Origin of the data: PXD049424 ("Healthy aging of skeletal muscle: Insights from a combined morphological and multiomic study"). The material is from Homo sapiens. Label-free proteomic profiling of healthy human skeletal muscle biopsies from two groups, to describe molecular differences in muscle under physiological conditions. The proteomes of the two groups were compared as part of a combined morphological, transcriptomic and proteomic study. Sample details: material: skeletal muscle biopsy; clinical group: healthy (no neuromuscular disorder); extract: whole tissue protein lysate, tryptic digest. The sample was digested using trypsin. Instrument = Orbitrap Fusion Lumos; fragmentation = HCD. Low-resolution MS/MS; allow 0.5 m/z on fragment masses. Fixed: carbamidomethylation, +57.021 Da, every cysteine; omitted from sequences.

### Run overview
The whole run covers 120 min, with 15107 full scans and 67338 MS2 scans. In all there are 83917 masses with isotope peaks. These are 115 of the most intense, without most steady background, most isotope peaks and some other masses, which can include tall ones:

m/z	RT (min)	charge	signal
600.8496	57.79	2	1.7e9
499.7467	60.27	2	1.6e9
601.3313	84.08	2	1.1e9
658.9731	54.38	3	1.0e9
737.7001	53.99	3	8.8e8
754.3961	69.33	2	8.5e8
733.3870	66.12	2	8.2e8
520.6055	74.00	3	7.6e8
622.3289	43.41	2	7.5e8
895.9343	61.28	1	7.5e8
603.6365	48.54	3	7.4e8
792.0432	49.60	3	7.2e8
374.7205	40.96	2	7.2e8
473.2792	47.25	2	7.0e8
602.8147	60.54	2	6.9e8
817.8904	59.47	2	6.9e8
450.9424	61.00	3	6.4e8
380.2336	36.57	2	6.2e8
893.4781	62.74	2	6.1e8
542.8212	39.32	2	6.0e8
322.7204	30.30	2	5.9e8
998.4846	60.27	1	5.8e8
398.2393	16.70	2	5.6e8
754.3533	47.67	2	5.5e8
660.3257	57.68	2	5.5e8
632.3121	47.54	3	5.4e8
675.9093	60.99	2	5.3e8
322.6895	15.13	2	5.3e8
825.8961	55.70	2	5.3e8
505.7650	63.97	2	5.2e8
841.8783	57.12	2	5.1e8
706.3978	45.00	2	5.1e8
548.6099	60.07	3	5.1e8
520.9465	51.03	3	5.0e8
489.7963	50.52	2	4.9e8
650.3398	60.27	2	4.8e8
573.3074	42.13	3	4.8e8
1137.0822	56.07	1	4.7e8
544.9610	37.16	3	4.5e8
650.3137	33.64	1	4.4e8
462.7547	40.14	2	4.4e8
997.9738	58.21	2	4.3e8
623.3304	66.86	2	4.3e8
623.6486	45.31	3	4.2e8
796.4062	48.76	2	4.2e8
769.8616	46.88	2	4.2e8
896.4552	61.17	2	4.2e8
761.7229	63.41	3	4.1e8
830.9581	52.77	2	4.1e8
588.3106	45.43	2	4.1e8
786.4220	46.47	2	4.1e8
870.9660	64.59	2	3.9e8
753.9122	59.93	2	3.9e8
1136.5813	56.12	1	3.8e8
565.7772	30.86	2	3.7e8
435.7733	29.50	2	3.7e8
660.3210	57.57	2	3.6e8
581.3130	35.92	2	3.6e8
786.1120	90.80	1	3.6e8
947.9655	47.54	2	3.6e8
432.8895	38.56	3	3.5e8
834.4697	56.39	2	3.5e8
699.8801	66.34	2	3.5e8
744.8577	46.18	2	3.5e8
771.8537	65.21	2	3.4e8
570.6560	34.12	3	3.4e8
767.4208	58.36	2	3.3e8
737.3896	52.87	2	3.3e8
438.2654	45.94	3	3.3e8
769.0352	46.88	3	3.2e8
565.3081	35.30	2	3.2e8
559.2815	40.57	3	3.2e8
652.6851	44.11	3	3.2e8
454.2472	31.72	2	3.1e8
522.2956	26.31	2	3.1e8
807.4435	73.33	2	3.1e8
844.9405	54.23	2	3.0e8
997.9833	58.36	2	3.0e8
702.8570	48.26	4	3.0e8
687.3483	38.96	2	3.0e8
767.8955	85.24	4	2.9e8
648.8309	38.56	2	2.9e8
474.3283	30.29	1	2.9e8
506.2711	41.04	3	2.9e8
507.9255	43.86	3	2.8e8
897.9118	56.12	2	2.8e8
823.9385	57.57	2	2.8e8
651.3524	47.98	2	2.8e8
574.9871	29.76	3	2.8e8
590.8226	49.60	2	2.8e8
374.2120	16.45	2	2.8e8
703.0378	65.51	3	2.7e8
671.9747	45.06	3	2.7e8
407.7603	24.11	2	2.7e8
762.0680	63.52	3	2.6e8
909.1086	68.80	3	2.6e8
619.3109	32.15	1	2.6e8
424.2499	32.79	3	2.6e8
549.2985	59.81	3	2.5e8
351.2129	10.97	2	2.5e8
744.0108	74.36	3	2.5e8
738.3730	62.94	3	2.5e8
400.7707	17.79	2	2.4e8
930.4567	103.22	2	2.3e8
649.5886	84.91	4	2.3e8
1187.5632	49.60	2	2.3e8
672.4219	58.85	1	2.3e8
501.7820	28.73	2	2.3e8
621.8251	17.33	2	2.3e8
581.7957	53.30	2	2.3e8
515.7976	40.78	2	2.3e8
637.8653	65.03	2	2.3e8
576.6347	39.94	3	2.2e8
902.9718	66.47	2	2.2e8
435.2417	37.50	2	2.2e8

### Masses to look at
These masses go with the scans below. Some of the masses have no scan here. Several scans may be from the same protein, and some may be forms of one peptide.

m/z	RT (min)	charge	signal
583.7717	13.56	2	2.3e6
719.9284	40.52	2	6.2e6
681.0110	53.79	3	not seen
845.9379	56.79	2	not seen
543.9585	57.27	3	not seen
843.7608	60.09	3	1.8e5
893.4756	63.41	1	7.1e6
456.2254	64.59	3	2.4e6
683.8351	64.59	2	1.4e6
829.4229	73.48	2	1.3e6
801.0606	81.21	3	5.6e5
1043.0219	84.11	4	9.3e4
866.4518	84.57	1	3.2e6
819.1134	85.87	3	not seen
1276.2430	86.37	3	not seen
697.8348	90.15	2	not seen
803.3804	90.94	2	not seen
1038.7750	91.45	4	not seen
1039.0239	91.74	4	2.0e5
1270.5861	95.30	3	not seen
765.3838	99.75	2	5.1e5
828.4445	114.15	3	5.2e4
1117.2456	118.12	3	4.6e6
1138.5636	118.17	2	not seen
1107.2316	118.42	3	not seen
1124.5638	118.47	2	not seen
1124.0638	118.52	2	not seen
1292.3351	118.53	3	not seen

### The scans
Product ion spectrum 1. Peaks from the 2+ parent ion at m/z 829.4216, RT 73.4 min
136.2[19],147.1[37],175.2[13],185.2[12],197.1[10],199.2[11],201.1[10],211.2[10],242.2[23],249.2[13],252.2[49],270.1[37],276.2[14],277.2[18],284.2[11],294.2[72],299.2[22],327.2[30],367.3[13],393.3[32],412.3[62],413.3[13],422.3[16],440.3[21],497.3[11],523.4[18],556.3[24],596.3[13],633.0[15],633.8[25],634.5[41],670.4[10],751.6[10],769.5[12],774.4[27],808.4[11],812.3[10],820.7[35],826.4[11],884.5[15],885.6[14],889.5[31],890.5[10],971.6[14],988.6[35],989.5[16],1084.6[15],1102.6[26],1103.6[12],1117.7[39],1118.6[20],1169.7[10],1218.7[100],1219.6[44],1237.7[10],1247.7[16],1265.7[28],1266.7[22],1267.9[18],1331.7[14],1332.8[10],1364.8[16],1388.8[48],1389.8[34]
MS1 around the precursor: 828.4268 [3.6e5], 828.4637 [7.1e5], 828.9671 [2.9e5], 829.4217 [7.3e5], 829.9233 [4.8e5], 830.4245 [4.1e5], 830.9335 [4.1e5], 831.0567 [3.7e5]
Putative IDs:
- (+27.99)-KLGLTEVDSMYVFK, probability 80%
Protein: Calsequestrin-1 (CASQ1, P31415), if the peptide is right
Peaks accounted for: 136.2 = imm. Y | 147.1 = y1 | 242.2 = a2 | 252.2 = b2-H2O | 270.1 = b2 | 276.2 = y2-H2O | 277.2 = y2-NH3 | 294.2 = y2 | 299.2 = a3 | 327.2 = b3 | 393.3 = y3 | 412.3 = a4 | 422.3 = b4-H2O | 440.3 = b4 | 523.4 = b5-H2O | 556.3 = y4 | 670.4 = b6 | 751.6 = y13^2 or b7-H2O | 769.5 = b7 | 774.4 = y6 | 820.7 = prec-H2O^2 | 884.5 = b8 | 889.5 = y7 | 890.5 = y7+i | 971.6 = b9 | 988.6 = y8 | 989.5 = y8+i | 1084.6 = b10-H2O | 1102.6 = b10 | 1103.6 = b10+i | 1117.7 = y9 | 1118.6 = y9+i | 1218.7 = y10 | 1219.6 = y10+i | 1247.7 = b11-H2O | 1265.7 = b11 | 1266.7 = b11+i | 1331.7 = y11 | 1332.8 = y11+i | 1364.8 = b12 | 1388.8 = y12 | 1389.8 = y12+i

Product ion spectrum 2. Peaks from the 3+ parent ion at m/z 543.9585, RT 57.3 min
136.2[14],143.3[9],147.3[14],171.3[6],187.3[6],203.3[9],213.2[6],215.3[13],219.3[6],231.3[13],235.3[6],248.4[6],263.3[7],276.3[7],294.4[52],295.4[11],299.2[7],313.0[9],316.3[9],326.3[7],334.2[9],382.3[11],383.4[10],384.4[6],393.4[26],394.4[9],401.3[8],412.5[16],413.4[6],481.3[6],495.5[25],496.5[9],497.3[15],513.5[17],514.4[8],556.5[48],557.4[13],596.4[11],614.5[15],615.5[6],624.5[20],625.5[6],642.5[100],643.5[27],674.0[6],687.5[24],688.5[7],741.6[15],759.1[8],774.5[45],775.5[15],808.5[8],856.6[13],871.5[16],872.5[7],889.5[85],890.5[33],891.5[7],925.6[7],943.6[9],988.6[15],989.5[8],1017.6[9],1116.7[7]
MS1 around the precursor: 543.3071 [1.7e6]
Putative IDs:
- KLGLTEVDSMYVFK, probability 99%
Protein: Calsequestrin-1 (CASQ1, P31415)
Peaks accounted for: 136.2 = imm. Y | 147.3 = y1 | 276.3 = y2-H2O | 294.4 = y2 | 299.2 = b3 | 393.4 = y3 | 412.5 = b4 | 413.4 = b4+i | 513.5 = b5 | 556.5 = y4 | 557.4 = y4+i | 614.5 = a6 | 624.5 = b6-H2O | 642.5 = b6 | 643.5 = b6+i | 687.5 = y5 | 688.5 = y5+i | 741.6 = b7 | 774.5 = y6 | 775.5 = y6+i | 856.6 = b8 | 871.5 = y7-H2O | 889.5 = y7 | 890.5 = y7+i | 925.6 = b9-H2O | 943.6 = b9 | 988.6 = y8 | 989.5 = y8+i

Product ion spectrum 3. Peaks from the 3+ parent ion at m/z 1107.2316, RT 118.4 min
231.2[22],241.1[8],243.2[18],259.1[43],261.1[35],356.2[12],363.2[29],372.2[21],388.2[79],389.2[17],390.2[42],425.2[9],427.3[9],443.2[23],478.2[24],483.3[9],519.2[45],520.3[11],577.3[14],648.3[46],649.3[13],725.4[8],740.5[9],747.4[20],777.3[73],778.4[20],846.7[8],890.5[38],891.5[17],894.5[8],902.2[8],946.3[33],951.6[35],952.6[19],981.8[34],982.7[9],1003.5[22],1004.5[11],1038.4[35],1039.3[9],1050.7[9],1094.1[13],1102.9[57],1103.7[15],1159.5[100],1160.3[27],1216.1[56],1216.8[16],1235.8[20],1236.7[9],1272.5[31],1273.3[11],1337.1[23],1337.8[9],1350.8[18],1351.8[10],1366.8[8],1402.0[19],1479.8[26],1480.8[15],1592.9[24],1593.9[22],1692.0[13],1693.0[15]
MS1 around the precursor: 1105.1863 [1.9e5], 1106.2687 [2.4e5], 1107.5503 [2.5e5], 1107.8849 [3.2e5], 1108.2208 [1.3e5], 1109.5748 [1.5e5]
Putative IDs:
- (-17.03)-QFEMEELILELAAQVLEDKGVGFGLVDSEK, probability 99%
Protein: Calsequestrin-1 (CASQ1, P31415)
Peaks accounted for: 231.2 = a2 | 241.1 = b2-H2O | 259.1 = b2 | 363.2 = y3 | 388.2 = b3 | 389.2 = b3+i | 478.2 = y4 | 519.2 = b4 | 520.3 = b4+i | 577.3 = y5 | 648.3 = b5 | 649.3 = b5+i | 740.5 = y14^2 | 747.4 = y7 | 777.3 = b6 | 778.4 = b6+i | 846.7 = y16^2 | 890.5 = b7 | 891.5 = b7+i | 894.5 = y8 | 946.3 = y18^2 | 951.6 = y9 | 952.6 = y9+i | 981.8 = y19^2 | 1003.5 = b8 | 1004.5 = b8+i | 1038.4 = y20^2 | 1050.7 = y10 | 1102.9 = y21^2 | 1159.5 = y22^2 | 1216.1 = y23^2 | 1235.8 = y12 | 1236.7 = y12+i | 1272.5 = y24^2 | 1337.1 = y25^2 | 1350.8 = y13 | 1351.8 = y13+i | 1479.8 = y14 | 1480.8 = y14+i | 1592.9 = y15 | 1593.9 = y15+i | 1692.0 = y16 | 1693.0 = y16+i

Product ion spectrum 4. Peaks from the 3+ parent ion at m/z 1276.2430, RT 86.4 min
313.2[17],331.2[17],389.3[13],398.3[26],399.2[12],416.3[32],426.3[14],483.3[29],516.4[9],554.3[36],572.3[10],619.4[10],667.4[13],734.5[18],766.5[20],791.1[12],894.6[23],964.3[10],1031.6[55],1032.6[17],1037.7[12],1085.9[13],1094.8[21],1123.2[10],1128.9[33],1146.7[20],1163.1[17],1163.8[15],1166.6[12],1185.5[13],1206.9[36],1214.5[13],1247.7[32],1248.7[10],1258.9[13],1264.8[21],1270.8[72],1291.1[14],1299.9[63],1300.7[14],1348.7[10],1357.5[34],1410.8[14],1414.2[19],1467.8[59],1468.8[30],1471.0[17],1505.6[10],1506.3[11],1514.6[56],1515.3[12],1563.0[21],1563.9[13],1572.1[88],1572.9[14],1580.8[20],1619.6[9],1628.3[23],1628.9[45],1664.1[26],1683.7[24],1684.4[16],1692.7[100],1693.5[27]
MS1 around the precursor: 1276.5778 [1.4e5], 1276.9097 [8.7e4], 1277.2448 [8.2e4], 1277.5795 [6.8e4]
Putative IDs:
- EGSGIGAIDSNLDWSHNFTNMLGYTDHQFTELTR, probability 90%
Protein: Citrate synthase, mitochondrial (CS, O75390)
Peaks accounted for: 313.2 = b4-H2O | 331.2 = b4 | 389.3 = y3 | 416.3 = a5 | 426.3 = b5-H2O | 483.3 = b6-H2O | 516.4 = y8^2 | 554.3 = b7-H2O | 572.3 = b7 | 619.4 = y5 | 667.4 = b8-H2O | 734.5 = y12^2 | 766.5 = y6 | 791.1 = y13^2 | 894.6 = y7 | 964.3 = y16^2 | 1031.6 = y8 | 1032.6 = y8+i | 1037.7 = y17^2 | 1094.8 = y18^2 | 1128.9 = y29^3 | 1146.7 = y9 | 1163.1 = y19^2 | 1166.6 = y30^3 | 1185.5 = y31^3 | 1206.9 = y20^2 | 1214.5 = y32^3 | 1247.7 = y10 | 1248.7 = y10+i | 1299.9 = y21^2 | 1357.5 = y22^2 | 1410.8 = y11 | 1467.8 = y12 | 1468.8 = y12+i | 1471.0 = y24^2 | 1514.6 = y25^2 | 1572.1 = y26^2 | 1580.8 = y13 | 1628.3 = y27^2 | 1664.1 = y28^2 | 1692.7 = y29^2

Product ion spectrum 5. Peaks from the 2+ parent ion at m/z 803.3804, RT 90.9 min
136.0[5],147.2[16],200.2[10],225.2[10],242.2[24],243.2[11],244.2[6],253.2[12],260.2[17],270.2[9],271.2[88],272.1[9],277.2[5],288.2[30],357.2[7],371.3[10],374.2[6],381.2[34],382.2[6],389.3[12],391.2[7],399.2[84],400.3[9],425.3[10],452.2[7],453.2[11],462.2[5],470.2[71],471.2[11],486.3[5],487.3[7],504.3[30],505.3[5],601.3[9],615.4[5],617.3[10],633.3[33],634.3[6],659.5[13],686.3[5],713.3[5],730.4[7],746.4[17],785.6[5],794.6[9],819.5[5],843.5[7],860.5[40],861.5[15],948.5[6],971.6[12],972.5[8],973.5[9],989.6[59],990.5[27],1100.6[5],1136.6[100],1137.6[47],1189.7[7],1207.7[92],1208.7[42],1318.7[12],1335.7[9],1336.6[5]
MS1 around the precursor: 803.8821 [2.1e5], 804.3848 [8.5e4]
Putative IDs:
- (+27.99)-ELQAFENIEDEIK, probability 85%
Protein: Calsequestrin-1 (CASQ1, P31415)
Peaks accounted for: 147.2 = y1 | 242.2 = y2-H2O | 253.2 = b2-H2O | 260.2 = y2 | 271.2 = b2 | 371.3 = a3 | 381.2 = b3-H2O | 389.3 = y3 | 399.2 = b3 | 400.3 = b3+i | 452.2 = b4-H2O | 453.2 = b4-NH3 | 470.2 = b4 | 471.2 = b4+i | 487.3 = y4-NH3 | 504.3 = y4 | 505.3 = y4+i | 615.4 = y5-H2O | 617.3 = b5 | 633.3 = y5 | 634.3 = y5+i | 659.5 = y11-H2O^2 | 746.4 = y6 or b6 | 794.6 = prec-H2O^2 | 860.5 = y7 | 861.5 = y7+i | 971.6 = y8-H2O | 973.5 = b8 | 989.6 = y8 | 990.5 = y8+i | 1136.6 = y9 | 1137.6 = y9+i | 1207.7 = y10 | 1208.7 = y10+i | 1318.7 = y11-NH3 | 1335.7 = y11 | 1336.6 = y11+i

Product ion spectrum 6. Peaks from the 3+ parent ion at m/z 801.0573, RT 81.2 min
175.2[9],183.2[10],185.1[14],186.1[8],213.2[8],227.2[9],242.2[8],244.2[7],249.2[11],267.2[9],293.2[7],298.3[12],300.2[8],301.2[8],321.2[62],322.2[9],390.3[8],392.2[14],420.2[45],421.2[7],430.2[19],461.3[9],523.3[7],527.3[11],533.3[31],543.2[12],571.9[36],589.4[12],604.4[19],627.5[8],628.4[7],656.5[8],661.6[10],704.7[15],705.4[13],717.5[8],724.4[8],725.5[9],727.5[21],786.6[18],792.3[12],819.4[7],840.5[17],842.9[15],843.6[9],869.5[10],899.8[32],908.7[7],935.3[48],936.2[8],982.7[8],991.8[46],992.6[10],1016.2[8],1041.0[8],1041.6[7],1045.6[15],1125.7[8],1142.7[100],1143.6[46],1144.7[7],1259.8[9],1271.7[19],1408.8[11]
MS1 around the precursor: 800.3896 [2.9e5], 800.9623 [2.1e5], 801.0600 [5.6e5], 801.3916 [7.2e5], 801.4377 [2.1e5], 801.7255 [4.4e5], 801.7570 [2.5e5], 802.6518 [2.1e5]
Putative IDs:
- (+27.99)-YEVLALLYHEPPEDDKASQR, probability 85%
Protein: Calsequestrin-1 (CASQ1, P31415)
Peaks accounted for: 175.2 = y1 | 267.2 = b4^2 | 293.2 = a2 | 321.2 = b2 | 390.3 = y3 | 392.2 = a3 | 420.2 = b3 | 421.2 = b3+i | 461.3 = y4 | 523.3 = y9^2 | 533.3 = b4 | 571.9 = y10^2 | 589.4 = y5 | 604.4 = b5 | 627.5 = y11-H2O^2 | 661.6 = y17^3 | 717.5 = b6 | 727.5 = b12^2 | 786.6 = y13^2 | 792.3 = b13^2 | 819.4 = y7 | 840.5 = b14-H2O^2 | 842.9 = y14^2 | 899.8 = y15^2 | 935.3 = y16^2 | 982.7 = y17-H2O^2 | 991.8 = y17^2 | 1045.6 = y9 | 1142.7 = y10 | 1143.6 = y10+i | 1259.8 = b10 | 1271.7 = y11 | 1408.8 = y12

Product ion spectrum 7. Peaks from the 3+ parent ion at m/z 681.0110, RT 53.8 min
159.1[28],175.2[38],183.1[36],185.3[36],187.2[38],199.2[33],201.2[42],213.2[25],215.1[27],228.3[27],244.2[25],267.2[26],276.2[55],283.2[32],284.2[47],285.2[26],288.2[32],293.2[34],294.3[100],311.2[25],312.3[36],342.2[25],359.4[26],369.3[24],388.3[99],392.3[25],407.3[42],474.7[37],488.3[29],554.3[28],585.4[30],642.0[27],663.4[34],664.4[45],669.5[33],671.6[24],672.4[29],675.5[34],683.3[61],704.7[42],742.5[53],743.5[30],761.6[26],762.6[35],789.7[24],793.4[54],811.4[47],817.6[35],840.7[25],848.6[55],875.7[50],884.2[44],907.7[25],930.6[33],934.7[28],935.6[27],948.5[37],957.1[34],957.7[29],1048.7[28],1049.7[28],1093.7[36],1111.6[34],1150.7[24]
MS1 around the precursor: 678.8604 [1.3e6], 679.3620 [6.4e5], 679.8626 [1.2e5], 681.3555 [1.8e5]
Putative IDs:
- KYEVLALLYHEPPEDD(-18.01)K, probability 80%
- KYEVLALLYHEPPED(-18.01)DK, probability 5%
Localization is not certain.
Protein: Calsequestrin-1 (CASQ1, P31415)
Fragments explained for the first candidate: 244.2 = y2 | 293.2 = y5^2 | 359.4 = y3 | 474.7 = y8^2 | 488.3 = y4 | 585.4 = y5 | 669.5 = y11^2 | 671.6 = b11-H2O^2 | 761.6 = y13^2 | 811.4 = y7 | 817.6 = b7 | 875.7 = y15^2 | 930.6 = b8 | 948.5 = y8 | 957.1 = y16^2 | 1093.7 = b9 | 1111.6 = y9

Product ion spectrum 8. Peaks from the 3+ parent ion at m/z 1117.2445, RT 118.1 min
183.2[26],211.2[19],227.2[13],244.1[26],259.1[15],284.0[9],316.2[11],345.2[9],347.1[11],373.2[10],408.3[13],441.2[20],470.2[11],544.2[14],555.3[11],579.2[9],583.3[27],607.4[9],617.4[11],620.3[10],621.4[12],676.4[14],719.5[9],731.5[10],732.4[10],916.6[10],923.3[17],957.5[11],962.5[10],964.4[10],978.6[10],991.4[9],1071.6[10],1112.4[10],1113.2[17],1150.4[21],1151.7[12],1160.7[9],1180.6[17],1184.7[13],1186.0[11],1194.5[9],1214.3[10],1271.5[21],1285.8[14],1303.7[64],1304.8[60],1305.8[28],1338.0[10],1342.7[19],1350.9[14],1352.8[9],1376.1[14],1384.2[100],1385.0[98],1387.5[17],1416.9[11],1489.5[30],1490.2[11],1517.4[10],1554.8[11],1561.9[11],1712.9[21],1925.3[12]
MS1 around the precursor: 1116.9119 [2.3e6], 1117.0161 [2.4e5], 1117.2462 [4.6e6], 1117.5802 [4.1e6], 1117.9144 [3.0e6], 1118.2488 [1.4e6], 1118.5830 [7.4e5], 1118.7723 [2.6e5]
Putative IDs:
- GGEEPLPEGLFWLLVTGHIPTEEQ(+0.98)VSWLSK, probability 45%
- GGEEPLPEGLFWLLVTGHIPTEEQVSWLSK as its M+1 isotope, probability 20%
The extra dalton could be deamidation or an isotope peak.
Protein: Citrate synthase, mitochondrial (CS, O75390), if the peptide is right
Fragments explained for the first candidate: 244.1 = b3 | 345.2 = a4 | 347.1 = y3 | 373.2 = b4 | 470.2 = b5 | 555.3 = a6 | 583.3 = b6 | 620.3 = y5 | 719.5 = y6 | 923.3 = y24^3 | 1271.5 = y22^2 | 1384.2 = y24^2 | 1489.5 = y26^2 | 1554.8 = y13 | 1712.9 = y15 | 1925.3 = y17

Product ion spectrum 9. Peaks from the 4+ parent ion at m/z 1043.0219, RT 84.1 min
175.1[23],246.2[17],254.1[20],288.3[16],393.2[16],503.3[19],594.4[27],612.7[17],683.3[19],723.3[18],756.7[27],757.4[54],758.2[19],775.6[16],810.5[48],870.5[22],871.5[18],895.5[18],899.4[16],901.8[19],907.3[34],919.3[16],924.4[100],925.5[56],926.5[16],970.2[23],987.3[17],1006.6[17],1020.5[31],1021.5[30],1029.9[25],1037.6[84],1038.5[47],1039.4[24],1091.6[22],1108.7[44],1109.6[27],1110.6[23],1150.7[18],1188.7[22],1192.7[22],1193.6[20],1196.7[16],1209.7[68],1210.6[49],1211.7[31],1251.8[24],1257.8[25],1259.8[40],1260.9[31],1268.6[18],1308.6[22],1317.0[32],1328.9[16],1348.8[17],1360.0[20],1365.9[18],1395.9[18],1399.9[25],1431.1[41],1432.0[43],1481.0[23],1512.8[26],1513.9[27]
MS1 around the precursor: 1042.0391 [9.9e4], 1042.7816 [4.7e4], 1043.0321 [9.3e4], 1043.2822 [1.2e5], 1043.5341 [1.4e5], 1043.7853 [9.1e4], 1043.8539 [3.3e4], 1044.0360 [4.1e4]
Putative IDs:
- AALPSHVVTM(+15.99)LDNFPTN(+0.98)LHPMSQLSAAVTALNSESNFAR, probability 50%
- AALPSHVVTM(+15.99)LDNFPTNLHPMSQLSAAVTALNSESNFAR as its M+1 isotope, probability 25%
- AALPSHVVTM(+15.99)LDNFPTNLHPMSQ(+0.98)LSAAVTALNSESNFAR, probability 5%
Protein: Citrate synthase, mitochondrial (CS, O75390)
Fragments explained for the first candidate: 175.1 = y1 | 246.2 = y2 | 254.1 = y4^2 | 393.2 = y3 | 594.4 = y5 | 683.3 = b13^2 | 723.3 = y6 | 775.6 = b8 | 810.5 = y7 | 907.3 = b25^3 | 924.4 = y8 | 925.5 = y8+i | 970.2 = b18^2 | 1020.5 = y9-NH3 | 1037.6 = y9 | 1038.5 = y9+i | 1091.6 = y10-NH3 | 1108.7 = y10 | 1109.6 = y10+i | 1209.7 = y11 | 1210.6 = y11+i | 1259.8 = b36^3 or b23^2 | 1317.0 = b24^2 | 1348.8 = b13-NH3 | 1365.9 = b13 | 1395.9 = b26^2 | 1431.1 = b27^2 | 1481.0 = b28^2 | 1512.8 = b14 | 1513.9 = b14+i

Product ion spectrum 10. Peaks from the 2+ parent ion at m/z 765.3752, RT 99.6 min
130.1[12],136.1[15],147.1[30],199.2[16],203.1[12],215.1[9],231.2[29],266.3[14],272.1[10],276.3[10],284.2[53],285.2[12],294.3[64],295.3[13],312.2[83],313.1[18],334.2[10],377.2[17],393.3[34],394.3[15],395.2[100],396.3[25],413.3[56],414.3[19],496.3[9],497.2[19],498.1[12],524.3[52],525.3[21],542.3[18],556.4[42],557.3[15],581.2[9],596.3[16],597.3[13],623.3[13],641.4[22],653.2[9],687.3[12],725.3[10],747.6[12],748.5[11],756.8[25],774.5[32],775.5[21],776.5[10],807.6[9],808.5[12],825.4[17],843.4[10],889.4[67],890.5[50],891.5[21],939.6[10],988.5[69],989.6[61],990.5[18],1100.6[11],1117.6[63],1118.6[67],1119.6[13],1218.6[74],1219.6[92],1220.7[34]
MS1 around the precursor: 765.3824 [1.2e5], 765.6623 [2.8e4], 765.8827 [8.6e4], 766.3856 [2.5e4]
Relative to scan 2, this peptide measures about 100.12 Da lighter. Shared peaks include that scan's y1, y2, y3, y4, y5, y6, y7 and y8. Shifted by that mass: scan 2's b3 to 199.2 (b2 here), b4 to 312.2 (b3 here), b5 to 413.3 (b4 here), b6 to 542.3 (b5 here), b7 to 641.4 (b6 here).
Putative IDs:
- (+27.99)-LGLTEVDSMYVFK, probability 90%
Protein: Calsequestrin-1 (CASQ1, P31415)
Peaks accounted for: 130.1 = y1-NH3 | 136.1 = imm. Y | 147.1 = y1 | 199.2 = b2 | 276.3 = y2-H2O | 284.2 = a3 | 294.3 = y2 | 312.2 = b3 | 393.3 = y3 | 395.2 = b4-H2O | 396.3 = b4-H2O+i | 413.3 = b4 | 414.3 = b4+i | 524.3 = b5-H2O | 525.3 = b5-H2O+i | 542.3 = b5 | 556.4 = y4 | 557.3 = y4+i | 623.3 = b6-H2O | 641.4 = b6 | 687.3 = y5 | 774.5 = y6 | 825.4 = b8-H2O | 843.4 = b8 | 889.4 = y7 | 988.5 = y8 | 1100.6 = y9-NH3 | 1117.6 = y9 | 1218.6 = y10

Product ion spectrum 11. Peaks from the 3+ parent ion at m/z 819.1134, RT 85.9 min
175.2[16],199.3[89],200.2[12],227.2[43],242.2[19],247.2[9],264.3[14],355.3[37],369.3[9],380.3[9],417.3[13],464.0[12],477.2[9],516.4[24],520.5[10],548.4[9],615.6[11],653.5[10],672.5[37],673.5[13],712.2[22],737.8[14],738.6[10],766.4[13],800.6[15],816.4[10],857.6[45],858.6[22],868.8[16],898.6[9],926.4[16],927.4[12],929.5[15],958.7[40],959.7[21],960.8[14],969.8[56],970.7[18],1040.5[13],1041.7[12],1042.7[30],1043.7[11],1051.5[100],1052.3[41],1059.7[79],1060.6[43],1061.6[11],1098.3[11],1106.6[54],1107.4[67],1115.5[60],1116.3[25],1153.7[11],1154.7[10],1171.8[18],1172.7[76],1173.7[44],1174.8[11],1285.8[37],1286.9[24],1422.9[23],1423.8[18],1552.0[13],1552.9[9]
Putative IDs:
- LLQYSDALEHLLTTGQGVVLER, probability 99%
Protein: NADH dehydrogenase [ubiquinone] 1 alpha subcomplex subunit 10, mitochondrial (NDUFA10, O95299)
Peaks accounted for: 175.2 = y1 | 199.3 = a2 | 227.2 = b2 | 355.3 = b3 | 417.3 = y3 | 516.4 = y4 | 615.6 = y5 | 672.5 = y6 | 673.5 = y6+i | 712.2 = y13^2 | 800.6 = y7 | 857.6 = y8 | 858.6 = y8+i | 868.8 = y16^2 | 926.4 = y17^2 | 958.7 = y9 | 959.7 = y9+i | 969.8 = y18^2 | 1051.5 = y19^2 | 1059.7 = y10 | 1060.6 = y10+i | 1115.5 = y20^2 | 1153.7 = b10-NH3 | 1154.7 = b10-NH3+i | 1171.8 = y21^2 | 1172.7 = y11 | 1173.7 = y11+i | 1285.8 = y12 | 1286.9 = y12+i | 1422.9 = y13 | 1423.8 = y13+i | 1552.0 = y14 | 1552.9 = y14+i

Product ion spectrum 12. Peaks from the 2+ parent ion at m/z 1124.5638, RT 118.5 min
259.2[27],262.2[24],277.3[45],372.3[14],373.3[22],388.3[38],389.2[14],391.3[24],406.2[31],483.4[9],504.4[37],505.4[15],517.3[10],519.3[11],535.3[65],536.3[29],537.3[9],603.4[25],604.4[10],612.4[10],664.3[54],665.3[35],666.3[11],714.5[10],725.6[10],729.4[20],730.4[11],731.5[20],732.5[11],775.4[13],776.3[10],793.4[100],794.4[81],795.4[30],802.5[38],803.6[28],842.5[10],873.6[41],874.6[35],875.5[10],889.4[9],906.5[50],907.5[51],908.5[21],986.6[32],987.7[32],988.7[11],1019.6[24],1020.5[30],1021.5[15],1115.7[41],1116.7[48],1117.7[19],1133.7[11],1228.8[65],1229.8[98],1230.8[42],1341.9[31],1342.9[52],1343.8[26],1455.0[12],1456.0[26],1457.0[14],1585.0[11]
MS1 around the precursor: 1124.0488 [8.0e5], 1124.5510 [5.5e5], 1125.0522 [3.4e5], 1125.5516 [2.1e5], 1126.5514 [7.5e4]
Putative IDs:
- QFEMEELILELAAQVLEDK, probability 90%
Protein: Calsequestrin-1 (CASQ1, P31415)
Peaks accounted for: 259.2 = b2-NH3 | 262.2 = y2 | 373.3 = y3-H2O | 388.3 = b3-NH3 | 389.2 = b3-NH3+i | 391.3 = y3 | 504.4 = y4 | 505.4 = y4+i | 519.3 = b4-NH3 | 536.3 = b4 | 537.3 = b4+i | 603.4 = y5 | 604.4 = y5+i | 714.5 = y6-NH3 | 731.5 = y6 | 732.5 = y6+i | 802.5 = y7 | 873.6 = y8 | 889.4 = b7-H2O | 907.5 = b7 | 908.5 = b7+i | 986.6 = y9 | 1020.5 = b8 | 1021.5 = b8+i | 1133.7 = b9 | 1228.8 = y11 | 1341.9 = y12 | 1455.0 = y13

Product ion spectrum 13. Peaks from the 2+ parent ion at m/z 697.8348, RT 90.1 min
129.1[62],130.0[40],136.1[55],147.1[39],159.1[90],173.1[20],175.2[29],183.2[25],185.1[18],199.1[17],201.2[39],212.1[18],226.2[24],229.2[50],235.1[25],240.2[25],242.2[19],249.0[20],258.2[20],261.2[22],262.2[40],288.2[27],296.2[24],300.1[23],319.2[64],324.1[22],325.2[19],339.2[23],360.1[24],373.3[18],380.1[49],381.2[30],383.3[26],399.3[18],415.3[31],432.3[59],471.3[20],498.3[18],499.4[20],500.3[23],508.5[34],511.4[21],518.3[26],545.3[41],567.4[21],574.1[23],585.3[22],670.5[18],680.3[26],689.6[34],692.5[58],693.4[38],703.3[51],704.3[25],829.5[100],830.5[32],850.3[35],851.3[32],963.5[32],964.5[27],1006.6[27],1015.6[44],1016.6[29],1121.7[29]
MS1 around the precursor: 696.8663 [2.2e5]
Putative IDs:
- (+27.99)-YGMWHFLLGDK, probability 90%
Protein: NADH dehydrogenase [ubiquinone] 1 alpha subcomplex subunit 10, mitochondrial (NDUFA10, O95299)
Peaks accounted for: 129.1 = y1-H2O | 136.1 = imm. Y | 147.1 = y1 | 159.1 = imm. W | 249.0 = b2 | 262.2 = y2 | 319.2 = y3 | 380.1 = b3 | 415.3 = y7^2 or y4-NH3 | 432.3 = y4 | 508.5 = y8^2 | 545.3 = y5 | 567.4 = b9^2 | 574.1 = y9^2 | 692.5 = y6 | 703.3 = b5 | 704.3 = b5+i | 829.5 = y7 | 830.5 = y7+i | 850.3 = b6 | 963.5 = b7 | 1015.6 = y8 | 1016.6 = y8+i

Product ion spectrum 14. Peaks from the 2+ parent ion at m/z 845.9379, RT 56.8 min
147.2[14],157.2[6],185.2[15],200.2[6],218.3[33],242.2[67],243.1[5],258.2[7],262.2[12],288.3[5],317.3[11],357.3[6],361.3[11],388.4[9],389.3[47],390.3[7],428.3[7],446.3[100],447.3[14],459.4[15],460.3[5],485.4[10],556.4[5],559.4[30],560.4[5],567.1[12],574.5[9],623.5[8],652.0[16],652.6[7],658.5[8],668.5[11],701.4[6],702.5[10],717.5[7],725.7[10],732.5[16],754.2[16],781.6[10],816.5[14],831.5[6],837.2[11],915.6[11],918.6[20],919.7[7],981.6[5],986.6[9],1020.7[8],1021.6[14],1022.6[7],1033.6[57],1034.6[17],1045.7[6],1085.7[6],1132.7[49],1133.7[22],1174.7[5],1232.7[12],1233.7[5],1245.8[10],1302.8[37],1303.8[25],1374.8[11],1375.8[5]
Putative IDs:
- (+27.99)-GVGFGLVDSEKDAAVAK, probability 90%
Protein: Calsequestrin-1 (CASQ1, P31415)
Peaks accounted for: 147.2 = y1 | 157.2 = a2 | 185.2 = b2 | 200.2 = y2-H2O | 218.3 = y2 | 242.2 = b3 | 317.3 = y3 | 361.3 = a4 | 388.4 = y4 | 389.3 = b4 | 390.3 = b4+i | 428.3 = b5-H2O | 446.3 = b5 | 447.3 = b5+i | 459.4 = y5 | 460.3 = y5+i | 556.4 = y6-H2O | 559.4 = b6 | 560.4 = b6+i | 567.1 = y11^2 | 574.5 = y6 | 623.5 = y12^2 | 652.0 = y13^2 | 658.5 = b7 | 702.5 = y7 | 725.7 = y14^2 | 754.2 = y15^2 | 831.5 = y8 | 837.2 = prec-H2O^2 | 918.6 = y9 | 919.7 = y9+i | 1033.6 = y10 | 1034.6 = y10+i | 1132.7 = y11 | 1133.7 = y11+i | 1232.7 = b12 | 1233.7 = b12+i | 1245.8 = y12 | 1302.8 = y13 | 1303.8 = b13 | 1374.8 = b14 | 1375.8 = b14+i

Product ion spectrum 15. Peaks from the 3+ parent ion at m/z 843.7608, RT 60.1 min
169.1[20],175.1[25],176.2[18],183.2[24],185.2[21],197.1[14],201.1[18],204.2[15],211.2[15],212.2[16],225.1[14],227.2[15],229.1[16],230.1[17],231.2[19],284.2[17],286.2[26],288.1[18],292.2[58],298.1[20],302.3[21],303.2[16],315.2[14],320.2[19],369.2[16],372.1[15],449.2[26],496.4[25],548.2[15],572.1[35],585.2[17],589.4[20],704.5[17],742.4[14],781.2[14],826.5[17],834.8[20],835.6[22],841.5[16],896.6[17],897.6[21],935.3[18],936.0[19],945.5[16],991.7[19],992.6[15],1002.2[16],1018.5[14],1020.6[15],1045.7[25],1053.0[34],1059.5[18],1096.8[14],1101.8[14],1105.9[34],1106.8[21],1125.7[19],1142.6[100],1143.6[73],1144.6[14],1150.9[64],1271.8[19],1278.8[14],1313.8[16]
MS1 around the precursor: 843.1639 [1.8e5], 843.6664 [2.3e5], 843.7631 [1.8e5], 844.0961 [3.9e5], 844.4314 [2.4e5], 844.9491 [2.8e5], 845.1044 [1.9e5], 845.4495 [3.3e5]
Compared with scan 6, this peptide measures about 128.11 Da heavier. Recurring here: scan 6's y1, y5, y10, y10^2, y11, y16^2 and y17^2. Moved by the same mass: that scan's b2 to 449.2 (b3 here), b3 to 548.2 (b4 here).
Putative IDs:
- K(+27.99)YEVLALLYHEPPEDDKASQR, probability 75%
- (+27.99)-KYEVLALLYHEPPEDDKASQR, probability 15%
Localization is not certain.
Protein: Calsequestrin-1 (CASQ1, P31415)
Fragments explained for the first candidate: 175.1 = y1 | 225.1 = b3^2 | 231.2 = y4^2 | 286.2 = y2-NH3 | 292.2 = a2 | 302.3 = b2-H2O | 320.2 = b2 | 449.2 = b3 | 548.2 = b4 | 572.1 = y10^2 | 589.4 = y5 | 704.5 = y6 or a6 | 935.3 = y16^2 | 991.7 = y17^2 | 1105.9 = y19^2 | 1142.6 = y10 | 1143.6 = y10+i | 1271.8 = y11

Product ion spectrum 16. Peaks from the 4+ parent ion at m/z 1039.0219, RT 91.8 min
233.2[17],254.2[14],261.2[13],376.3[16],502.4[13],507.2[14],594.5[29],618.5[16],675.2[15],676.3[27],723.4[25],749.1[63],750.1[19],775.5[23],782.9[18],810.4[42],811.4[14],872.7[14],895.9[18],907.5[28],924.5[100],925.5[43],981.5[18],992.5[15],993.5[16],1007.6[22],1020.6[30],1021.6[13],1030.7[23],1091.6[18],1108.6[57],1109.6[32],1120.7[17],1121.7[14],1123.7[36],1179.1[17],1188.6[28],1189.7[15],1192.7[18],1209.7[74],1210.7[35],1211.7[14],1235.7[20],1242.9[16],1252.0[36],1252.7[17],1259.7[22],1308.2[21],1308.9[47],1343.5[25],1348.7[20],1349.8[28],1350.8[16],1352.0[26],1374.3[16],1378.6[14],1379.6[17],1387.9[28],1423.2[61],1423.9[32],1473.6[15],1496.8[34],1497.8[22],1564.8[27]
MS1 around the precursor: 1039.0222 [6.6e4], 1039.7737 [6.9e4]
Putative IDs:
- AALPSHVVTMLDNFPTNLHPMSQLSAAVTALNSESNFAR as its M+1 isotope, probability 60%
- AALPSHVVTMLDNFPTN(+0.98)LHPMSQLSAAVTALNSESNFAR, probability 20%
- AALPSHVVTMLDNFPTNLHPMSQ(+0.98)LSAAVTALNSESNFAR, probability 5%
Protein: Citrate synthase, mitochondrial (CS, O75390)
Fragments explained for the first candidate: 254.2 = y4^2 | 376.3 = y3-NH3 | 507.2 = y4 | 594.5 = y5 | 618.5 = b12^2 | 723.4 = y6 | 749.1 = b14^2 | 775.5 = b8 | 810.4 = y7 | 811.4 = y7+i | 872.7 = b24^3 | 907.5 = y8-NH3 | 924.5 = y8 | 925.5 = y8+i | 1007.6 = b10 | 1091.6 = y10-NH3 | 1108.6 = y10 | 1109.6 = y10+i | 1120.7 = b11 | 1121.7 = b11+i | 1192.7 = y33^3 or y11-NH3 | 1209.7 = y11 | 1210.7 = y11+i | 1235.7 = b12 | 1242.9 = b23-H2O^2 | 1252.0 = b23^2 | 1308.2 = b24^2 | 1349.8 = b13 | 1350.8 = b13+i | 1352.0 = b25^2 | 1423.2 = b27^2 | 1496.8 = b14 | 1497.8 = b14+i

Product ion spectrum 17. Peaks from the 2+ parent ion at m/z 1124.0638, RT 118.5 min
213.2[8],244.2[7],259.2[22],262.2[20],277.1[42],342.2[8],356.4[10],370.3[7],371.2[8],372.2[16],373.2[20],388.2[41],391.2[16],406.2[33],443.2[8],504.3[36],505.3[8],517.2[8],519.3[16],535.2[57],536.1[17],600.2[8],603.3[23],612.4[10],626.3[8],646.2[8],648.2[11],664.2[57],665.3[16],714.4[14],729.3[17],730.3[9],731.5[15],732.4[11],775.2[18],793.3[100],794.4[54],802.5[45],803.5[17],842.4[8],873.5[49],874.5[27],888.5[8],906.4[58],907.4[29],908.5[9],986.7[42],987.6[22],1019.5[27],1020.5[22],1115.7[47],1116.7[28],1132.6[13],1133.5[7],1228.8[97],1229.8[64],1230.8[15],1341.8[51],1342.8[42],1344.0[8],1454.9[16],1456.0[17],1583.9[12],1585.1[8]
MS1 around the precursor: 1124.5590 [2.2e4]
Relative to scan 12, the neutral mass is about 1.00 Da lighter. Recurring here: scan 12's y5, y6, y7, y8, y9, y11, y12 and y13.
Putative IDs:
- (-17.03)-QFEM(+15.99)EELILELAAQVLEDK, probability 99%
Protein: Calsequestrin-1 (CASQ1, P31415)
Peaks accounted for: 244.2 = y2-H2O | 259.2 = b2 | 262.2 = y2 | 370.3 = b3-H2O | 371.2 = b3-NH3 | 373.2 = y3-H2O | 388.2 = b3 | 391.2 = y3 | 504.3 = y4 | 505.3 = y4+i | 517.2 = b4-H2O | 535.2 = b4 | 536.1 = b4+i | 603.3 = y5 | 646.2 = b5-H2O | 664.2 = b5 | 665.3 = b5+i | 714.4 = y6-NH3 | 731.5 = y6 | 775.2 = b6-H2O | 793.3 = b6 | 794.4 = b6+i | 802.5 = y7 | 803.5 = y7+i | 873.5 = y8 | 874.5 = y8+i | 888.5 = b7-H2O | 906.4 = b7 | 907.4 = b7+i | 986.7 = y9 | 987.6 = y9+i | 1019.5 = b8 | 1020.5 = b8+i | 1132.6 = b9 | 1133.5 = b9+i | 1228.8 = y11 | 1229.8 = y11+i | 1341.8 = y12 | 1342.8 = y12+i | 1454.9 = y13 | 1456.0 = y13+i | 1583.9 = y14 | 1585.1 = y14+i

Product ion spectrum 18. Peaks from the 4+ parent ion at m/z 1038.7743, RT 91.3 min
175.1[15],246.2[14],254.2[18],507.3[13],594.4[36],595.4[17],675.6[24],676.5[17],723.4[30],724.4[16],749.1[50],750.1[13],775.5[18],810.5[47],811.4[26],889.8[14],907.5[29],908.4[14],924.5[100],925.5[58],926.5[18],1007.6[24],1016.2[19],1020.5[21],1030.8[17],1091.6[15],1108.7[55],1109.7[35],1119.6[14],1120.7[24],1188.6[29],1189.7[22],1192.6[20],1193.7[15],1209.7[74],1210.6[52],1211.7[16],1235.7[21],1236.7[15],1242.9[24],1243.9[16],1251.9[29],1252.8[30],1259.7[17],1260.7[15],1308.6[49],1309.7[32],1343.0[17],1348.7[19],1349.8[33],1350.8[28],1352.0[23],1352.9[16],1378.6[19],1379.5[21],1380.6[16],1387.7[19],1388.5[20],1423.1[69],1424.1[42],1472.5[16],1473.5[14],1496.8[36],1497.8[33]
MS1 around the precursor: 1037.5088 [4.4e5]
Putative IDs:
- AALPSHVVTMLDNFPTNLHPMSQLSAAVTALNSESNFAR, probability 99%
Protein: Citrate synthase, mitochondrial (CS, O75390)
Peaks accounted for: 175.1 = y1 | 246.2 = y2 | 507.3 = y4 | 594.4 = y5 | 595.4 = y5+i | 675.6 = b13^2 | 723.4 = y6 | 724.4 = y6+i | 749.1 = b14^2 | 775.5 = b8 | 810.5 = y7 | 811.4 = y7+i | 907.5 = y8-NH3 | 908.4 = y8-NH3+i | 924.5 = y8 | 925.5 = y8+i | 1007.6 = b10 | 1020.5 = y9-NH3 | 1091.6 = y10-NH3 | 1108.7 = y10 | 1109.7 = y10+i | 1120.7 = b11 | 1192.6 = y11-NH3 | 1193.7 = y11-NH3+i | 1209.7 = y11 | 1210.6 = y11+i | 1235.7 = b12 | 1236.7 = b12+i | 1242.9 = b23-H2O^2 | 1251.9 = b23^2 | 1308.6 = b24^2 or y12 | 1349.8 = b13 | 1350.8 = b13+i | 1423.1 = b27^2 | 1472.5 = b28^2 | 1496.8 = b14 | 1497.8 = b14+i

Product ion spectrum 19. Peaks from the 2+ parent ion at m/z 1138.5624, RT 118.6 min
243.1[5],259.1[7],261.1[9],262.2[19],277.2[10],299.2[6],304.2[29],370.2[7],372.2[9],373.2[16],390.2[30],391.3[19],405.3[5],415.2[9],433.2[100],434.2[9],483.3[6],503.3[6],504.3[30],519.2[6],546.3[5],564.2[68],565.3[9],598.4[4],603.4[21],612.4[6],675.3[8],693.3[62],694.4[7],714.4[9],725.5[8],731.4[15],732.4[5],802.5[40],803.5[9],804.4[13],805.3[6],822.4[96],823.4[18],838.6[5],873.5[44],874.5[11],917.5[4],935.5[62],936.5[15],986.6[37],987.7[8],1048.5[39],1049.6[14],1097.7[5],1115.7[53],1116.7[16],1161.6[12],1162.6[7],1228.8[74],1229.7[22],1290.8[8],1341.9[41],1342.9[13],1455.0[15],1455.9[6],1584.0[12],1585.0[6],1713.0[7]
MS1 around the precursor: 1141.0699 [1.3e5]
Against scan 12, the neutral mass is about 28.00 Da heavier. Shared peaks include scan 12's y5, y6, y7, y8, y9, y11, y12 and y13. Shifted by that mass: that scan's b4 to 564.2, b7 to 935.5, b8 to 1048.5, b9 to 1161.6.
Putative IDs:
- (+27.99)-QFEMEELILELAAQVLEDK, probability 90%
Protein: Calsequestrin-1 (CASQ1, P31415)
Peaks accounted for: 262.2 = y2 | 304.2 = b2 | 373.2 = y3-H2O | 391.3 = y3 | 405.3 = a3 | 415.2 = b3-H2O | 433.2 = b3 | 434.2 = b3+i | 504.3 = y4 | 546.3 = b4-H2O | 564.2 = b4 | 565.3 = b4+i | 603.4 = y5 | 675.3 = b5-H2O | 693.3 = b5 | 694.4 = b5+i | 714.4 = y6-NH3 | 731.4 = y6 | 732.4 = y6+i | 802.5 = y7 | 803.5 = y7+i | 804.4 = b6-H2O | 822.4 = b6 | 823.4 = b6+i | 873.5 = y8 | 874.5 = y8+i | 917.5 = b7-H2O | 935.5 = b7 | 936.5 = b7+i | 986.6 = y9 | 987.7 = y9+i | 1048.5 = b8 | 1049.6 = b8+i | 1097.7 = y10-H2O | 1115.7 = y10 | 1116.7 = y10+i | 1161.6 = b9 | 1162.6 = b9+i | 1228.8 = y11 | 1229.7 = y11+i | 1290.8 = b10 | 1341.9 = y12 | 1342.9 = y12+i | 1455.0 = y13 | 1455.9 = y13+i | 1584.0 = y14 | 1585.0 = y14+i | 1713.0 = y15

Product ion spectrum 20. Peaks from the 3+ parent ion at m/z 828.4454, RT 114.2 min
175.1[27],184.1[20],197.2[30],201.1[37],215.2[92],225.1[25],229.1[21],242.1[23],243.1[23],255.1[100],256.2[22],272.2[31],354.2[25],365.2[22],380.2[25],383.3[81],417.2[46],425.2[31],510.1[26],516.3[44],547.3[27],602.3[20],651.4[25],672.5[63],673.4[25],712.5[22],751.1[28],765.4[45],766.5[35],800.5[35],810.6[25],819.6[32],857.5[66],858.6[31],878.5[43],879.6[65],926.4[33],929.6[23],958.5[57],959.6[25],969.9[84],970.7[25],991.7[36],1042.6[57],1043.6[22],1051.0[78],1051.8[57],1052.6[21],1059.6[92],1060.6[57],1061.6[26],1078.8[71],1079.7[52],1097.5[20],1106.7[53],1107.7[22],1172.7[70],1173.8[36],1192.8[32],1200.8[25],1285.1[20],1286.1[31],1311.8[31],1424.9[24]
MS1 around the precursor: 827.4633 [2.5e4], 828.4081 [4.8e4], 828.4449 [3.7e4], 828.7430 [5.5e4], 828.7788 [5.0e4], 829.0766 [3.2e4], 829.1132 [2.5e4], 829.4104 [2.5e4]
Compared with scan 11, this peptide measures about 28.00 Da heavier. Recurring here: scan 11's y6, y7, y8, y9, y10, y11, y18^2 and y19^2. Moved by the same mass: scan 11's b2 to 255.1, b3 to 383.3.
Putative IDs:
- (+27.99)-LLQYSDALEHLLTTGQGVVLER, probability 75%
Protein: NADH dehydrogenase [ubiquinone] 1 alpha subcomplex subunit 10, mitochondrial (NDUFA10, O95299), if the peptide is right
Peaks accounted for: 175.1 = y1 | 255.1 = b2 | 365.2 = b3-H2O | 383.3 = b3 | 417.2 = y3 | 516.3 = y4 | 672.5 = y6 | 673.4 = y6+i | 800.5 = y7 | 819.6 = b7 | 857.5 = y8 | 858.6 = y8+i | 958.5 = y9 | 959.6 = y9+i | 969.9 = y18^2 | 1051.0 = y19^2 | 1059.6 = y10 | 1060.6 = y10+i | 1172.7 = y11 | 1173.8 = y11+i | 1311.8 = b11 | 1424.9 = b12

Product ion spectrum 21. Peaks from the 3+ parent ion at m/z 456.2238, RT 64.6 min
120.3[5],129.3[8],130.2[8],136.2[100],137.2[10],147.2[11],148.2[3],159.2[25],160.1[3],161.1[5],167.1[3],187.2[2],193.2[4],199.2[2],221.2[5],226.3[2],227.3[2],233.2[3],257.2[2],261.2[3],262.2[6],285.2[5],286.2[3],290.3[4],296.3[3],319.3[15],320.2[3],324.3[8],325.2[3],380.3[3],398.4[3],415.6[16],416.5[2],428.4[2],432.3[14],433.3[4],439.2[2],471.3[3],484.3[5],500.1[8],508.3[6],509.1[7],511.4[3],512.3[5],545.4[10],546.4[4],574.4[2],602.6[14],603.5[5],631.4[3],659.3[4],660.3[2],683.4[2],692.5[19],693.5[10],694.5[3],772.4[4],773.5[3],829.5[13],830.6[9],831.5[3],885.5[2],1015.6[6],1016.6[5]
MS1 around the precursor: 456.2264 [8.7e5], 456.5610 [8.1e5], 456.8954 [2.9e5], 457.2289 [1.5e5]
Relative to scan 13, the neutral mass is about 28.01 Da lighter. The peaks in common include that scan's y2, y3, y4, y5, y6, y7, y8 and y8^2. Moved by the same mass: that scan's b2 to 221.2.
Putative IDs:
- YGMWHFLLGDK, probability 99%
Protein: NADH dehydrogenase [ubiquinone] 1 alpha subcomplex subunit 10, mitochondrial (NDUFA10, O95299)
Peaks accounted for: 120.3 = imm. F | 136.2 = imm. Y | 147.2 = y1 | 159.2 = imm. W | 193.2 = a2 | 221.2 = b2 | 262.2 = y2 | 319.3 = y3 | 324.3 = a3 | 415.6 = y7^2 | 432.3 = y4 | 433.3 = y4+i | 508.3 = y8^2 | 545.4 = y5 | 546.4 = y5+i | 602.6 = y10^2 | 692.5 = y6 | 693.5 = y6+i | 829.5 = y7 | 1015.6 = y8 | 1016.6 = y8+i

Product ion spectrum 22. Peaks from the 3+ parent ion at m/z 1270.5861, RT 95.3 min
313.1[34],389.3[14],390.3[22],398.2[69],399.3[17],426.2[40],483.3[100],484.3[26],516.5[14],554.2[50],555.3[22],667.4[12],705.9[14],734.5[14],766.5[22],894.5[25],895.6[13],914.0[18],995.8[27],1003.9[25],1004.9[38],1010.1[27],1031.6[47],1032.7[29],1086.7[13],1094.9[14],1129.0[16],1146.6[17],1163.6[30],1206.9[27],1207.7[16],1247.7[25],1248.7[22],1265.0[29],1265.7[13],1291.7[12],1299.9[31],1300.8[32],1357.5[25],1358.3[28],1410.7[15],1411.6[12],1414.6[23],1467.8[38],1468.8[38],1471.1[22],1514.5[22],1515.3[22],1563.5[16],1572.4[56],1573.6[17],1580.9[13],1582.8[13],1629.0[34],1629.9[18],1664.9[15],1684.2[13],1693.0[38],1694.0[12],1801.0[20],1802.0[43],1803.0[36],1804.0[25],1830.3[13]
Putative IDs: no confident match

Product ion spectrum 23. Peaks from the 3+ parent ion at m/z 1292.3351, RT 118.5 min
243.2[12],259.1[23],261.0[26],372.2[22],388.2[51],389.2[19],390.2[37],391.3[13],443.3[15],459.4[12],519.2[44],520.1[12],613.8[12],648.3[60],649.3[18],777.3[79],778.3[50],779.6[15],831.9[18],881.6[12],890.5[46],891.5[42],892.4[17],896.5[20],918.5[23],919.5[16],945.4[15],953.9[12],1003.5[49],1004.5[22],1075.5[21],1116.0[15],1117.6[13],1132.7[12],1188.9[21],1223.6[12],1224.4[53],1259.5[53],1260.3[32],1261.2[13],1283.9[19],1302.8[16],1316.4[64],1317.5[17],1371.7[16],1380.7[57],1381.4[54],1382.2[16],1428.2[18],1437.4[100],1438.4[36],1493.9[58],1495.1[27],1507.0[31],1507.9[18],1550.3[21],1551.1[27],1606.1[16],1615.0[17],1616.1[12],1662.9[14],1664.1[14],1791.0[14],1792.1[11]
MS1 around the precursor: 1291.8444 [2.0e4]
Relative to scan 3, the neutral mass is about 555.31 Da heavier. The peaks in common include scan 3's b2, b4, b5, b6, b7 and b8. Moved by the same mass, divided by the ion's charge: that scan's y3 to 918.5 (y9 here), y5 to 1132.7 (y11 here), y7 to 1302.8 (y13 here), y12 to 1791.0 (y18 here), y18^2 to 1223.6 (y24^2 here).
Putative IDs:
- (-17.03)-QFEMEELILELAAQVLEDKGVGFGLVDSEKDAAVAK, probability 99%
Protein: Calsequestrin-1 (CASQ1, P31415)
Peaks accounted for: 259.1 = b2 | 388.2 = b3 or y4 | 459.4 = y5 | 519.2 = b4 | 520.1 = b4+i | 648.3 = b5 | 649.3 = b5+i | 777.3 = b6 | 778.3 = b6+i | 831.9 = y17^2 | 890.5 = b7 | 918.5 = y9 | 919.5 = y9+i | 953.9 = y19^2 | 1003.5 = b8 | 1004.5 = b8+i | 1132.7 = y11 | 1223.6 = y24^2 | 1259.5 = y25^2 | 1302.8 = y13 | 1380.7 = y27^2 | 1550.3 = y30^2 | 1662.9 = y17 | 1791.0 = y18 | 1792.1 = y18+i

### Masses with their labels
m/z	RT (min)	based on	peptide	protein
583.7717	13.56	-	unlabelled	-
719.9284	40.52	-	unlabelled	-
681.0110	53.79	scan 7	KYEVLALLYHEPPEDD(-18.01)K (site uncertain)	CASQ1
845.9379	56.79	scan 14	(+27.99)-GVGFGLVDSEKDAAVAK	CASQ1
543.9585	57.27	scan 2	KLGLTEVDSMYVFK	CASQ1
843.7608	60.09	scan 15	K(+27.99)YEVLALLYHEPPEDDKASQR (site uncertain)	CASQ1
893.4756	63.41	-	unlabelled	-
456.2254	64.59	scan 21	YGMWHFLLGDK	NDUFA10
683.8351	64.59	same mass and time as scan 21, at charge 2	YGMWHFLLGDK	NDUFA10
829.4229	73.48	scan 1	(+27.99)-KLGLTEVDSMYVFK (uncertain)	CASQ1, if the peptide is right
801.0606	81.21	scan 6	(+27.99)-YEVLALLYHEPPEDDKASQR	CASQ1
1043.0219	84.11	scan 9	AALPSHVVTM(+15.99)LDNFPTN(+0.98)LHPMSQLSAAVTALNSESNFAR (modification uncertain)	CS
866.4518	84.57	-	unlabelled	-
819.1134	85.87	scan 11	LLQYSDALEHLLTTGQGVVLER	NDUFA10
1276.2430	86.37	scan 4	EGSGIGAIDSNLDWSHNFTNMLGYTDHQFTELTR	CS
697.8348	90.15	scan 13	(+27.99)-YGMWHFLLGDK	NDUFA10
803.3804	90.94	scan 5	(+27.99)-ELQAFENIEDEIK	CASQ1
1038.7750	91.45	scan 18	AALPSHVVTMLDNFPTNLHPMSQLSAAVTALNSESNFAR	CS
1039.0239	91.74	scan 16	AALPSHVVTMLDNFPTNLHPMSQLSAAVTALNSESNFAR as its M+1 isotope (modification uncertain)	CS
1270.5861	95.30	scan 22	unlabelled	-
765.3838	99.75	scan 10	(+27.99)-LGLTEVDSMYVFK	CASQ1
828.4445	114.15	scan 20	(+27.99)-LLQYSDALEHLLTTGQGVVLER (uncertain)	NDUFA10, if the peptide is right
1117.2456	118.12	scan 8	GGEEPLPEGLFWLLVTGHIPTEEQ(+0.98)VSWLSK (only a guess)	CS, if the peptide is right
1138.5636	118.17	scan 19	(+27.99)-QFEMEELILELAAQVLEDK	CASQ1
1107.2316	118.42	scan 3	(-17.03)-QFEMEELILELAAQVLEDKGVGFGLVDSEK	CASQ1
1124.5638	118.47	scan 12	QFEMEELILELAAQVLEDK	CASQ1
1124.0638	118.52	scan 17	(-17.03)-QFEM(+15.99)EELILELAAQVLEDK	CASQ1
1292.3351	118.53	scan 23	(-17.03)-QFEMEELILELAAQVLEDKGVGFGLVDSEKDAAVAK	CASQ1

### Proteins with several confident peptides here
- Scans 2, 3, 5, 6, 7, 10, 12, 14, 15, 17, 19 and 23: 10 peptides of Calsequestrin-1 (CASQ1, P31415). These scans cover residues 63-133 and 169-181 of its 396 residues. Scan 1 may belong here too.
- Scans 4, 9, 16 and 18: 2 peptides of Citrate synthase, mitochondrial (CS, O75390). These scans cover residues 145-183 and 223-256 of its 466 residues. Scan 8 may belong here too.
- Scans 11, 13 and 21: 2 peptides of NADH dehydrogenase [ubiquinone] 1 alpha subcomplex subunit 10, mitochondrial (NDUFA10, O95299). These scans cover residues 38-48 and 140-161 of its 355 residues. Scan 20 may belong here too.